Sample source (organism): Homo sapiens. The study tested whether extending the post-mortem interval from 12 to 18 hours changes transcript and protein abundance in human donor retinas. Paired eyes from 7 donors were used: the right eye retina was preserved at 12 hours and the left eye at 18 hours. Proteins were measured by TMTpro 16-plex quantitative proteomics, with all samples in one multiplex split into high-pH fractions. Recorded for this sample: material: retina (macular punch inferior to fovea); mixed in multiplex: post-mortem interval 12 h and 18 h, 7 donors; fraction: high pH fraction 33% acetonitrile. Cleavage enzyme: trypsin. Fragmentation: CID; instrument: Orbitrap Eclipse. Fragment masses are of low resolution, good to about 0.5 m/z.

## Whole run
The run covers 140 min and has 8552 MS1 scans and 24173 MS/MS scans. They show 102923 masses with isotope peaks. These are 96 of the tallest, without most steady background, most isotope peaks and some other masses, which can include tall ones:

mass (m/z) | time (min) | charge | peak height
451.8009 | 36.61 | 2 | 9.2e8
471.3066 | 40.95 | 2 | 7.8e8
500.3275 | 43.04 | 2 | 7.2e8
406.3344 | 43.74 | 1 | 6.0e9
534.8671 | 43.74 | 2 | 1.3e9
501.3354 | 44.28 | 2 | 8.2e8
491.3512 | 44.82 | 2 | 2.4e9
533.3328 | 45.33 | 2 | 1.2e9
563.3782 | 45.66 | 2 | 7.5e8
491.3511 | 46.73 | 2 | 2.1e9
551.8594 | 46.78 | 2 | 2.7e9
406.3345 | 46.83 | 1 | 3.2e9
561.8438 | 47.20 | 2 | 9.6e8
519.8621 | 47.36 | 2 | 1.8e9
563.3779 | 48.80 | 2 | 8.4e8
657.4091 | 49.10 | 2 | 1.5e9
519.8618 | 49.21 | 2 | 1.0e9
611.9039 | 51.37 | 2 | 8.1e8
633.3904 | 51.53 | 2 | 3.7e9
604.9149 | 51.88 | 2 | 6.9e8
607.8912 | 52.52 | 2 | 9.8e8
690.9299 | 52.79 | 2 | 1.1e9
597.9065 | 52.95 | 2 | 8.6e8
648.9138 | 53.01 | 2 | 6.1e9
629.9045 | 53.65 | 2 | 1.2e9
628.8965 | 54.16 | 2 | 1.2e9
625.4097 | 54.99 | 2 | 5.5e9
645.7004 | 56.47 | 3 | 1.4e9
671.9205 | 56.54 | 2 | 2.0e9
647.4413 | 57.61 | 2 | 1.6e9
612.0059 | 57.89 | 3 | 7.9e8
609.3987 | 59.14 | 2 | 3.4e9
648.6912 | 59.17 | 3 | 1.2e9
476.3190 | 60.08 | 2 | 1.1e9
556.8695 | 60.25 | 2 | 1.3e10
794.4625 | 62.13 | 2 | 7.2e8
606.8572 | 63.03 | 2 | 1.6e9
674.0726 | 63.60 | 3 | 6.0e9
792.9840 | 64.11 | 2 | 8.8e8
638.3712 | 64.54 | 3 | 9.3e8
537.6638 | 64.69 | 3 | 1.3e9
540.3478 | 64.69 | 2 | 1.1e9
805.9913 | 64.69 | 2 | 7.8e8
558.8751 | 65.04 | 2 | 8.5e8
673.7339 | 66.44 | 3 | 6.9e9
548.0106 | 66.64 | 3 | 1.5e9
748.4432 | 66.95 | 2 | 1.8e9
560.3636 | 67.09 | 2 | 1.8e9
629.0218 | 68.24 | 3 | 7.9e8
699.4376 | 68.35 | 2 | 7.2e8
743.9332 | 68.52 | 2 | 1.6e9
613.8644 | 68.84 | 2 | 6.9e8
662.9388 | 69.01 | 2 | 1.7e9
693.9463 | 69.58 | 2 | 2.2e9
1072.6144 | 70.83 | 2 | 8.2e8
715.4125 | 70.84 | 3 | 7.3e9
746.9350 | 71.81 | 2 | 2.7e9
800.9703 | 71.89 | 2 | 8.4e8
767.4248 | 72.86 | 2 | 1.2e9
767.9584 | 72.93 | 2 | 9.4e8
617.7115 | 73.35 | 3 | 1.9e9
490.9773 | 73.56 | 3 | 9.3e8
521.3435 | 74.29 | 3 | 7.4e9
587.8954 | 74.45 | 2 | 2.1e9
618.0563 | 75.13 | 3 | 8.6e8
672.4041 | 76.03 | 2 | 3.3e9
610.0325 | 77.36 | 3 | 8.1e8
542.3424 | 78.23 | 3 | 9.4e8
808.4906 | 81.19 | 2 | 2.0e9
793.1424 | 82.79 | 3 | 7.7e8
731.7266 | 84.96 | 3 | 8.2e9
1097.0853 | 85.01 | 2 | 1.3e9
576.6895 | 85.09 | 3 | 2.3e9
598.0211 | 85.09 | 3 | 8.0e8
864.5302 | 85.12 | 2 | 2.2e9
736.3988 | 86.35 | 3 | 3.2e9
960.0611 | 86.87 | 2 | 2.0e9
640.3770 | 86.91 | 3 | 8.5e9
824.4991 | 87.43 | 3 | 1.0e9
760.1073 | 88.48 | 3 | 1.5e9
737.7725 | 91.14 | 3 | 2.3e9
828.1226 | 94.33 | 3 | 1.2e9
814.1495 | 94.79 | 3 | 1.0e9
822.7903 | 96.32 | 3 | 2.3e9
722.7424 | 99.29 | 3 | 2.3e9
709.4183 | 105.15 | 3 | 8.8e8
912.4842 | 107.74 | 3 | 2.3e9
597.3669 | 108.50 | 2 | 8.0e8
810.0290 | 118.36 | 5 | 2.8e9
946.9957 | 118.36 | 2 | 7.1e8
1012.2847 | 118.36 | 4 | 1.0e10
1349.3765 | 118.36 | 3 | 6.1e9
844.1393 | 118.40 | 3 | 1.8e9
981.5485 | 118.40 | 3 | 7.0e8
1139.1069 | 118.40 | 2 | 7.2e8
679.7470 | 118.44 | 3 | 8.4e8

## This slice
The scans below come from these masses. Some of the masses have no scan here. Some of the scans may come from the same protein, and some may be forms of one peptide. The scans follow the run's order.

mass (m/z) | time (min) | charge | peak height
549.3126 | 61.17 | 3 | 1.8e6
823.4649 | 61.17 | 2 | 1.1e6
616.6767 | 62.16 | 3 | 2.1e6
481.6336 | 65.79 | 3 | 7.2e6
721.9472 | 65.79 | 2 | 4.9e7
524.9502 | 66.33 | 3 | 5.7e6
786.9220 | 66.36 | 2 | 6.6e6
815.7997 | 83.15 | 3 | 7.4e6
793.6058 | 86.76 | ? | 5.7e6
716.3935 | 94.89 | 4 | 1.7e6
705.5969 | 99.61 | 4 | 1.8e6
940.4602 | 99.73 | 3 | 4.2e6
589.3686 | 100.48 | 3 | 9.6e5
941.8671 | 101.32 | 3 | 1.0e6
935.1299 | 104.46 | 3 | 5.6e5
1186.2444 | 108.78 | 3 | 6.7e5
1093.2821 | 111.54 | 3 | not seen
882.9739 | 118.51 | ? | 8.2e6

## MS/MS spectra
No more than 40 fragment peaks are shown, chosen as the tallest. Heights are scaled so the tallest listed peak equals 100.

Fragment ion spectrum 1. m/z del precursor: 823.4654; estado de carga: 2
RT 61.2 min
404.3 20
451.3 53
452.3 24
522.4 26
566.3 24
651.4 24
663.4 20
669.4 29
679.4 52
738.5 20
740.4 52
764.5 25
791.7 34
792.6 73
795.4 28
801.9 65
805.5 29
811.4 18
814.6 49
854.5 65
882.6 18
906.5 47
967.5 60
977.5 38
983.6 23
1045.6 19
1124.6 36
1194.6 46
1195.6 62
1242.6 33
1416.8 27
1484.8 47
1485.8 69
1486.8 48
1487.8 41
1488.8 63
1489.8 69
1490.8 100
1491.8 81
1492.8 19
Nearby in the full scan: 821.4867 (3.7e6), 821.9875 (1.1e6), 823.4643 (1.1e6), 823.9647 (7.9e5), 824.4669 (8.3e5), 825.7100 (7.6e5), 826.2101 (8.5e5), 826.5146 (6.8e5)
Peak identities: 451.3 (y1), 740.4 (y3), 854.5 (y4), 967.5 (y5), 1194.6 (y7), 452.3 (b1), 566.3 (b2), 679.4 (b3), 792.6 (b4), 906.5 (b5), 1195.6 (b7), 651.4 (a3), 764.5 (a4), 814.6 (parent-H2O 2+)
Proposed sequence: [TMTpro]-FNIINC[Carbamidomethyl]EK[TMTpro]
P(correct): 99%
Other possibilities: none
Protein: Cytosolic carboxypeptidase 1 (AGTPBP1, Q9UPW5) (or a close relative)

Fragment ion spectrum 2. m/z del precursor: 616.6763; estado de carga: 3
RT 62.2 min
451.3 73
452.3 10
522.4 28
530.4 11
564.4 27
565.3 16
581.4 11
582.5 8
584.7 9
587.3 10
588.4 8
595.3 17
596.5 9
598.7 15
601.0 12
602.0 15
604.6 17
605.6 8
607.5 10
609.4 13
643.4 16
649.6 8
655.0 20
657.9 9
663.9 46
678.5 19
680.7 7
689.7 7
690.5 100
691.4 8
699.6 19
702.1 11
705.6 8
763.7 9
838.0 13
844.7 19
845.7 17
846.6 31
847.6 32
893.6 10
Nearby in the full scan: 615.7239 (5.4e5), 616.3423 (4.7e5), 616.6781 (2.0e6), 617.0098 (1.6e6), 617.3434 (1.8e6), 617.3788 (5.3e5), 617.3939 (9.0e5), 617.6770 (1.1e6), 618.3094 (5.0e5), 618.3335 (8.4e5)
Peak identities: 451.3 (y1), 522.4 (y2), 609.4 (y3), 678.5 (b3), 893.6 (b6), 584.7 (b8 2+), 663.9 (b10 2+), 699.6 (b11 2+), 690.5 (b11-H2O 2+), 452.3 (y1 M+1)
Proposed sequence: [TMTpro]-LFISGAC[Carbamidomethyl]DASAK[TMTpro]
P(correct): 99%
Other possibilities: none
Protein: Guanine nucleotide-binding protein G(I)/G(S)/G(T) subunit beta-3 (GNB3, P16520)

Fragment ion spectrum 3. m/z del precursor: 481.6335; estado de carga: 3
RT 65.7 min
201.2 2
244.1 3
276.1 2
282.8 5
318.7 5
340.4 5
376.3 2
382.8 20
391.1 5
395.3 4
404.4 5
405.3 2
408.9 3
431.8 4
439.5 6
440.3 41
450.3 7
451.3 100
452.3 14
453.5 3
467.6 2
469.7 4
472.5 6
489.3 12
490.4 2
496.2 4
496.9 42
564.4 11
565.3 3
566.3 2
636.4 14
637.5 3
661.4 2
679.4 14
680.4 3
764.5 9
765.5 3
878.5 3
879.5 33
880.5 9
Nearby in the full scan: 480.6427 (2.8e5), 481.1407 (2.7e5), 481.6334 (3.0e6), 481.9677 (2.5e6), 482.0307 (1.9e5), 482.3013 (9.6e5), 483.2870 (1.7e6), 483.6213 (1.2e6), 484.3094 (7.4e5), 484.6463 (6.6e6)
Peak identities: 451.3 (y1), 564.4 (y2), 282.8 (y2 2+), 679.4 (y3), 340.4 (y3 2+), 404.4 (y4 2+), 376.3 (b1), 489.3 (b2), 636.4 (b3), 764.5 (b4), 382.8 (b4 2+), 879.5 (b5), 440.3 (b5 2+), 496.9 (b6 2+), 395.3 (y4-H2O 2+), 452.3 (y1 M+1), 490.4 (b2 M+1), 565.3 (y2 M+1), 637.5 (b3 M+1), 680.4 (y3 M+1), 765.5 (b4 M+1), 880.5 (b5 M+1)
Proposed sequence: [TMTpro]-ALFQDIK[TMTpro]
P(correct): 90%
Other possibilities: [TMTpro]-M[Oxidation]LNSLLK[TMTpro], 5%

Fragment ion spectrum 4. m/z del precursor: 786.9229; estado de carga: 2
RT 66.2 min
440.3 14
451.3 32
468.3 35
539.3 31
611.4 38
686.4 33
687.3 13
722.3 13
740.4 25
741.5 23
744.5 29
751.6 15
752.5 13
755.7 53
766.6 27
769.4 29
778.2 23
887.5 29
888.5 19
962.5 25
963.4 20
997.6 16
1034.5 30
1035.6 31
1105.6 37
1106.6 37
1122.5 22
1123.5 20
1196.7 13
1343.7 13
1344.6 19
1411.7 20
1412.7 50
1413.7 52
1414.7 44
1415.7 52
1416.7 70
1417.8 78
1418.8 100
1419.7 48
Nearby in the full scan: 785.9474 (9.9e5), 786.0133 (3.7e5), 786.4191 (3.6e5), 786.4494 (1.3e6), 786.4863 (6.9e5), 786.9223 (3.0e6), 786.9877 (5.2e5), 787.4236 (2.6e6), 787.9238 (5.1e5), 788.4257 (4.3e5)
Peak identities: 451.3 (y1), 611.4 (y2), 740.4 (y3), 887.5 (y4), 1034.5 (y5), 1105.6 (y6), 468.3 (b1), 539.3 (b2), 686.4 (b3), 962.5 (b5), 1122.5 (b6), 722.3 (y3-H2O), 440.3 (a1), 778.2 (parent-H2O 2+), 687.3 (b3 M+1), 888.5 (y4 M+1)
Proposed sequence: [TMTpro]-YAFFEC[Carbamidomethyl]K[TMTpro]
P(correct): 99%
Other possibilities: none
Protein: Cytochrome c oxidase assembly factor 5 (COA5, Q86WW8)

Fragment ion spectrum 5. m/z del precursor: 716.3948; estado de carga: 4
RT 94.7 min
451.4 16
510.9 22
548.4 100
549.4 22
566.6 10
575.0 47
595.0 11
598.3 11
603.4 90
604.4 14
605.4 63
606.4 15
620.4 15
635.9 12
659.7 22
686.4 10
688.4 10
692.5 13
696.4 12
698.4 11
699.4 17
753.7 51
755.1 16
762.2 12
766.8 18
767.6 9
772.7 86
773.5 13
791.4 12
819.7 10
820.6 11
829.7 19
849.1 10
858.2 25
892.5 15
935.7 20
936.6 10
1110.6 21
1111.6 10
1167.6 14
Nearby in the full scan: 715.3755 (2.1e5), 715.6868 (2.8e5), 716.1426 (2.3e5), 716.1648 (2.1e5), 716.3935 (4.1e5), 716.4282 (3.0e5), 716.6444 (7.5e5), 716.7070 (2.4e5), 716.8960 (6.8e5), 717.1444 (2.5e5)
Peak identities: 451.4 (y1), 548.4 (y2), 605.4 (y3), 829.7 (y13 2+), 858.2 (y14 2+), 620.4 (b3), 892.5 (b6), 575.0 (b8 2+), 603.4 (b9 2+), 849.1 (y14-H2O 2+), 549.4 (y2 M+1), 606.4 (y3 M+1)
Proposed sequence: [TMTpro]-MALSGQQQGPPVAEMMLALGPK[TMTpro]
P(correct): 90%
Other possibilities: none
Protein: Nondiscriminating glutamyl-tRNA synthetase EARS2, mitochondrial (EARS2, Q5JPH6)

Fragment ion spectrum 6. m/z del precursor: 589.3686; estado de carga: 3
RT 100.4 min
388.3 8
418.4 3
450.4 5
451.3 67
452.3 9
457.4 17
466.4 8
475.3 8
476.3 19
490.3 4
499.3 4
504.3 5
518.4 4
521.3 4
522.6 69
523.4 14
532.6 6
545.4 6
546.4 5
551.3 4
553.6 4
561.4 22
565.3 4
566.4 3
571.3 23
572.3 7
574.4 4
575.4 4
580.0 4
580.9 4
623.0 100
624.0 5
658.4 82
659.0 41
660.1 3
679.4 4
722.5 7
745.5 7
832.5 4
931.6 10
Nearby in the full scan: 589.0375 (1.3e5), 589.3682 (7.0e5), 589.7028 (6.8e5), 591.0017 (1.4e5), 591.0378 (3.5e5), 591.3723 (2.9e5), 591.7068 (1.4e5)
Peak identities: 451.3 (y1), 722.5 (y4), 418.4 (y5 2+), 745.5 (b4), 832.5 (b5), 931.6 (b6), 466.4 (b6 2+), 623.0 (b9 2+), 658.4 (b10 2+), 575.4 (y3-H2O), 457.4 (b6-H2O 2+), 522.6 (y2 or b7 2+), 452.3 (y1 M+1)
Proposed sequence: [TMTpro]-VN[Deamidated]LLSVLEAAK[TMTpro]
P(correct): 50%
Other possibilities: [TMTpro]-VLREEISLAK[TMTpro], 35%
Protein: Peroxiredoxin-like 2A (PRXL2A, Q9BRX8), if the peptide is right

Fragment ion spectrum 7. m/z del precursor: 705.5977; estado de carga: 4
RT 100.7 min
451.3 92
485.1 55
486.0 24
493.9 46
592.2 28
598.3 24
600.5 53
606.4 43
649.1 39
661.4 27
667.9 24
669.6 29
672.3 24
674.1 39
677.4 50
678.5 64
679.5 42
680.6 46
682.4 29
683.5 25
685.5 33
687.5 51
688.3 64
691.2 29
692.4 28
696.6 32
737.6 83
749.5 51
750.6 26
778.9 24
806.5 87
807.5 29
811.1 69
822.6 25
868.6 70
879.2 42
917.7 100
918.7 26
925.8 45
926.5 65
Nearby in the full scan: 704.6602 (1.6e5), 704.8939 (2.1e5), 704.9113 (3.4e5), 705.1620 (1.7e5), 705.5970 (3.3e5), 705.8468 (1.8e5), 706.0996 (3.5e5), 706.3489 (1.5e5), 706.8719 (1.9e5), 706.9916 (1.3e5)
Peak identities: 451.3 (y1), 598.3 (y2), 685.5 (y3), 737.6 (y9 2+), 868.6 (y11 2+), 925.8 (y12 2+), 678.5 (b3), 749.5 (b4), 806.5 (b5), 674.1 (b9 2+), 917.7 (b13 2+), 811.1 (y10 2+ or b11 2+), 750.6 (b4 M+1), 807.5 (b5 M+1)
Proposed sequence: [TMTpro]-LLFAGYDDFNC[Carbamidomethyl]NVWDSM[Oxidation]K[TMTpro]
P(correct): 99%
Other possibilities: none
Protein: Guanine nucleotide-binding protein G(I)/G(S)/G(T) subunit beta-3 (GNB3, P16520)

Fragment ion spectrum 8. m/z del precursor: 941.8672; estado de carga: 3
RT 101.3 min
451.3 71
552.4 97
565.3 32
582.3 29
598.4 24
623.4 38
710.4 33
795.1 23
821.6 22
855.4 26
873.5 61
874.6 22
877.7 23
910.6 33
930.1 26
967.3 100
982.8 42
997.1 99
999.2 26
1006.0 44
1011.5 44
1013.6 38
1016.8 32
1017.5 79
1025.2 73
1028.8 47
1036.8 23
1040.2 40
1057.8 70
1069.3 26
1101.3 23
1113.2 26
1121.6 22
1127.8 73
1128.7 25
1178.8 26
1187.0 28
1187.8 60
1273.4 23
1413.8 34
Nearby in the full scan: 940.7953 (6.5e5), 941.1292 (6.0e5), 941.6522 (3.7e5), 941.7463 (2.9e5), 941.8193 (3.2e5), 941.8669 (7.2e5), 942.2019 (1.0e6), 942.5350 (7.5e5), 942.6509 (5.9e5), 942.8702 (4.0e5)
Peak identities: 451.3 (y1), 552.4 (y2), 623.4 (y3), 710.4 (y4), 873.5 (y5), 1006.0 (y16 2+), 1121.6 (y19 2+), 582.3 (b6), 1413.8 (b15), 1057.8 (b21 2+), 1101.3 (b22 2+), 1187.0 (b24 2+), 855.4 (y5-H2O), 795.1 (y12-H2O 2+), 1069.3 (y18-H2O 2+), 565.3 (b6-NH3), 910.6 (b19-H2O 2+), 967.3 (b20-H2O 2+), 1127.8 (b23-H2O 2+), 874.6 (y5 M+1)
Proposed sequence: GAILNISSGSGM[Oxidation]LPVPLLTIYSATK[TMTpro]
P(correct): 90%
Other possibilities: none
Protein: Very-long-chain 3-oxoacyl-CoA reductase (HSD17B12, Q53GQ0)

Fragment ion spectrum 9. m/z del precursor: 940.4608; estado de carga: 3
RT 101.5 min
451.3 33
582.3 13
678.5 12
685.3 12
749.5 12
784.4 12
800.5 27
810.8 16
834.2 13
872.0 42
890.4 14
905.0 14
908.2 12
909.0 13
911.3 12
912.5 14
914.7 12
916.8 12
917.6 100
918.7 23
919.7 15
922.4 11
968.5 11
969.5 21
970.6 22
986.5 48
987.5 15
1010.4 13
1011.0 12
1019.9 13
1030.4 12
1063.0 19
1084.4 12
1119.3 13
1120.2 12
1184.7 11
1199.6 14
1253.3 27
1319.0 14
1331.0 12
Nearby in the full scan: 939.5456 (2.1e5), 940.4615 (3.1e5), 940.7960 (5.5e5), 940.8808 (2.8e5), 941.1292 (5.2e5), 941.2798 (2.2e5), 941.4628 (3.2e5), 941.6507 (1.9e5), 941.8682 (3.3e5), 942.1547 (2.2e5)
Same neutral mass as scan 7, in a different charge state. The peaks in common include scan 7's b3, b4, b13 2+, y1 and y3.
Peak identities: 451.3 (y1), 685.3 (y3), 800.5 (y4), 986.5 (y5), 678.5 (b3), 749.5 (b4), 969.5 (b6), 917.6 (b13 2+), 1010.4 (b14 2+), 968.5 (y5-H2O), 810.8 (y10 2+ or b11 2+), 1199.6 (y7 or b8), 987.5 (y5 M+1)
Proposed sequence: [TMTpro]-LLFAGYDDFNC[Carbamidomethyl]NVWDSM[Oxidation]K[TMTpro]
P(correct): 99%
Other possibilities: none
Protein: Guanine nucleotide-binding protein G(I)/G(S)/G(T) subunit beta-3 (GNB3, P16520)

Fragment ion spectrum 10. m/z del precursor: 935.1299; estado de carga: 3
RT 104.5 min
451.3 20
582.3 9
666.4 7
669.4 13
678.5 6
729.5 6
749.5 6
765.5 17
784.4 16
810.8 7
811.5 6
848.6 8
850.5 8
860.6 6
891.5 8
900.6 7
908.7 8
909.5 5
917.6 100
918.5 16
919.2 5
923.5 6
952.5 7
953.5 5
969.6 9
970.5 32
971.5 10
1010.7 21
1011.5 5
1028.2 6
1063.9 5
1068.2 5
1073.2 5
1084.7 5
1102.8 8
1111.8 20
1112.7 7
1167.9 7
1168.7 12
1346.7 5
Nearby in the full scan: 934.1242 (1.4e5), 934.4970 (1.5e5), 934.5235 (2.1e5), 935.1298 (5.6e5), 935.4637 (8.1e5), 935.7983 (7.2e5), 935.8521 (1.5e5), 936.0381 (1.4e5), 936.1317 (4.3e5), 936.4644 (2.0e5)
Against scan 9, the neutral mass is about 15.99 Da lighter. Shared peaks include that scan's b3, b4, b6, b13 2+, b14 2+ and y1. Shifted by that mass: scan 9's y3 to 669.4, y4 to 784.4, y5 to 970.5.
Peak identities: 451.3 (y1), 582.3 (y2), 669.4 (y3), 784.4 (y4), 970.5 (y5), 729.5 (y9 2+), 860.6 (y11 2+), 1028.2 (y14 2+), 1063.9 (y15 2+), 678.5 (b3), 749.5 (b4), 969.6 (b6), 1084.7 (b7), 1346.7 (b9), 917.6 (b13 2+), 1010.7 (b14 2+), 1068.2 (b15 2+), 1111.8 (b16 2+), 952.5 (y5-H2O), 1102.8 (b16-H2O 2+), 908.7 (b13-H2O 2+ or y12-H2O 2+), 971.5 (y5 M+1)
Proposed sequence: [TMTpro]-LLFAGYDDFNC[Carbamidomethyl]NVWDSMK[TMTpro]
P(correct): 99%
Other possibilities: none
Protein: Guanine nucleotide-binding protein G(I)/G(S)/G(T) subunit beta-3 (GNB3, P16520)

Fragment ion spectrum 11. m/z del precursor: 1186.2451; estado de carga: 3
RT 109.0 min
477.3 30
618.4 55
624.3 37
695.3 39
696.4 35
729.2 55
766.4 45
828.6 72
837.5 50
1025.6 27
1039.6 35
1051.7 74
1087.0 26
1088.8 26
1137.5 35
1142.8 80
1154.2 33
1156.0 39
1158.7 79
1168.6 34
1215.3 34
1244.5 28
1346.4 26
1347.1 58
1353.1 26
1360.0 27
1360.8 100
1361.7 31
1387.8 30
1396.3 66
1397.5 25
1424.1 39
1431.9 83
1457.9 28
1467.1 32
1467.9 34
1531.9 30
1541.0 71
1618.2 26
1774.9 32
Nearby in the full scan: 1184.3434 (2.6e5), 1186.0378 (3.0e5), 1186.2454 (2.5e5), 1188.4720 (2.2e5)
Peak identities: 477.3 (y4), 624.3 (y5), 695.3 (y6), 766.4 (y7), 837.5 (y8), 1137.5 (y10), 1025.6 (b7), 1774.9 (b14), 1360.8 (b22 2+), 1396.3 (b23 2+), 1431.9 (b24 2+), 1467.1 (b25 2+), 1541.0 (b26 2+), 1531.9 (b26-H2O 2+), 1457.9 (b11 or b25-H2O 2+)
Proposed sequence: [TMTpro]-LTQSSGFFGN[Deamidated]LSMVTNLDDSNWAAAFSSQR
P(correct): 65%
Other possibilities: [TMTpro]-LTQSSGFFGNLSMVTNLDDSNWAAAFSSQR with an M+1 precursor, 10%; [TMTpro]-LTQSSGFFGNLSMVTN[Deamidated]LDDSNWAAAFSSQR, 10%
Protein: Nuclear pore complex protein Nup107 (NUP107, P57740)

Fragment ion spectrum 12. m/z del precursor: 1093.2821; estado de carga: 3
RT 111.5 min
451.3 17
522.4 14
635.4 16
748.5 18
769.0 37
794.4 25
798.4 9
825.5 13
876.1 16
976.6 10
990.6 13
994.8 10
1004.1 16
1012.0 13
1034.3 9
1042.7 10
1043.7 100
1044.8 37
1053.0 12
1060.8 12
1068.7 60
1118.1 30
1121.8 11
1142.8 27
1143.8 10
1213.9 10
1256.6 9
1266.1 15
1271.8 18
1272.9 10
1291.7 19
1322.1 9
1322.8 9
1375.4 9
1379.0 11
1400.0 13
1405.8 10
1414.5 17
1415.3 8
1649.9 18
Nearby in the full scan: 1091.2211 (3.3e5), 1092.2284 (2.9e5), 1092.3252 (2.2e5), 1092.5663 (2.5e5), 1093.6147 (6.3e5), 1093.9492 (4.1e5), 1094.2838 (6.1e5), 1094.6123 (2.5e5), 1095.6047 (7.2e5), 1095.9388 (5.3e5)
Peak identities: 451.3 (y1), 522.4 (y2), 635.4 (y3), 748.5 (y4), 1043.7 (y7), 1142.8 (y8), 1271.8 (y9), 1400.0 (y10), 794.4 (b4), 990.6 (b6), 1291.7 (b9), 1405.8 (b10), 769.0 (b11 2+), 1649.9 (b12), 825.5 (b12 2+), 876.1 (b13 2+), 1004.1 (b15 2+), 1068.7 (b16 2+), 1118.1 (b17 2+), 1266.1 (b20 2+), 1322.1 (b21 2+), 1379.0 (b22 2+), 1414.5 (b23 2+), 1256.6 (b20-H2O 2+), 1044.8 (y7 M+1), 1143.8 (y8 M+1), 1272.9 (y9 M+1)
Proposed sequence: [TMTpro]-DC[Carbamidomethyl]LTPVMAVNMLTQQEVPVVILAK[TMTpro]
P(correct): 99%
Other possibilities: none
Protein: Leucine--tRNA ligase, mitochondrial (LARS2, Q15031)

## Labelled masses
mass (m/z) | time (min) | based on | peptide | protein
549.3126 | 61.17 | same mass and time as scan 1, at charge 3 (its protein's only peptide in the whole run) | [TMTpro]-FNIINC[Carbamidomethyl]EK[TMTpro] | AGTPBP1 (or a close relative) (rests on one peptide)
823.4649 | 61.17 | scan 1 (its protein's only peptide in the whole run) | [TMTpro]-FNIINC[Carbamidomethyl]EK[TMTpro] | AGTPBP1 (or a close relative) (rests on one peptide)
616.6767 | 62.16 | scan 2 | [TMTpro]-LFISGAC[Carbamidomethyl]DASAK[TMTpro] | GNB3
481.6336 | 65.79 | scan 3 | [TMTpro]-ALFQDIK[TMTpro] | -
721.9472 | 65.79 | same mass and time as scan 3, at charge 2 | [TMTpro]-ALFQDIK[TMTpro] | -
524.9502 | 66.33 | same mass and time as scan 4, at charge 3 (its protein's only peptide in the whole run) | [TMTpro]-YAFFEC[Carbamidomethyl]K[TMTpro] | COA5 (rests on one peptide)
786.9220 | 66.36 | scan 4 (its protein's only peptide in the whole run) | [TMTpro]-YAFFEC[Carbamidomethyl]K[TMTpro] | COA5 (rests on one peptide)
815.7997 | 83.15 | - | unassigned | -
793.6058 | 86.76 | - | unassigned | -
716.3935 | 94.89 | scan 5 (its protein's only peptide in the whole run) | [TMTpro]-MALSGQQQGPPVAEMMLALGPK[TMTpro] | EARS2 (rests on one peptide)
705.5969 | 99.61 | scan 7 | [TMTpro]-LLFAGYDDFNC[Carbamidomethyl]NVWDSM[Oxidation]K[TMTpro] | GNB3
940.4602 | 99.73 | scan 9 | [TMTpro]-LLFAGYDDFNC[Carbamidomethyl]NVWDSM[Oxidation]K[TMTpro] | GNB3
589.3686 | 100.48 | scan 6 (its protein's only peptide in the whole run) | [TMTpro]-VN[Deamidated]LLSVLEAAK[TMTpro] (uncertain) | PRXL2A, if the peptide is right (rests on one peptide)
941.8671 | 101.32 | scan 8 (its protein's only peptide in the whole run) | GAILNISSGSGM[Oxidation]LPVPLLTIYSATK[TMTpro] | HSD17B12 (rests on one peptide)
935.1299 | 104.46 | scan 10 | [TMTpro]-LLFAGYDDFNC[Carbamidomethyl]NVWDSMK[TMTpro] | GNB3
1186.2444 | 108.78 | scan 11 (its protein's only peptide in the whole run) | [TMTpro]-LTQSSGFFGN[Deamidated]LSMVTNLDDSNWAAAFSSQR (uncertain) | NUP107 (rests on one peptide)
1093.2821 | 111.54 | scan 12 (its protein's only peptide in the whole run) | [TMTpro]-DC[Carbamidomethyl]LTPVMAVNMLTQQEVPVVILAK[TMTpro] | LARS2 (rests on one peptide)
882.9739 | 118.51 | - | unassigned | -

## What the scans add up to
- Scans 2, 7, 9 and 10: 2 peptides of Guanine nucleotide-binding protein G(I)/G(S)/G(T) subunit beta-3 (GNB3, P16520). These scans cover residues 198-209 and 284-301 of its 340 residues.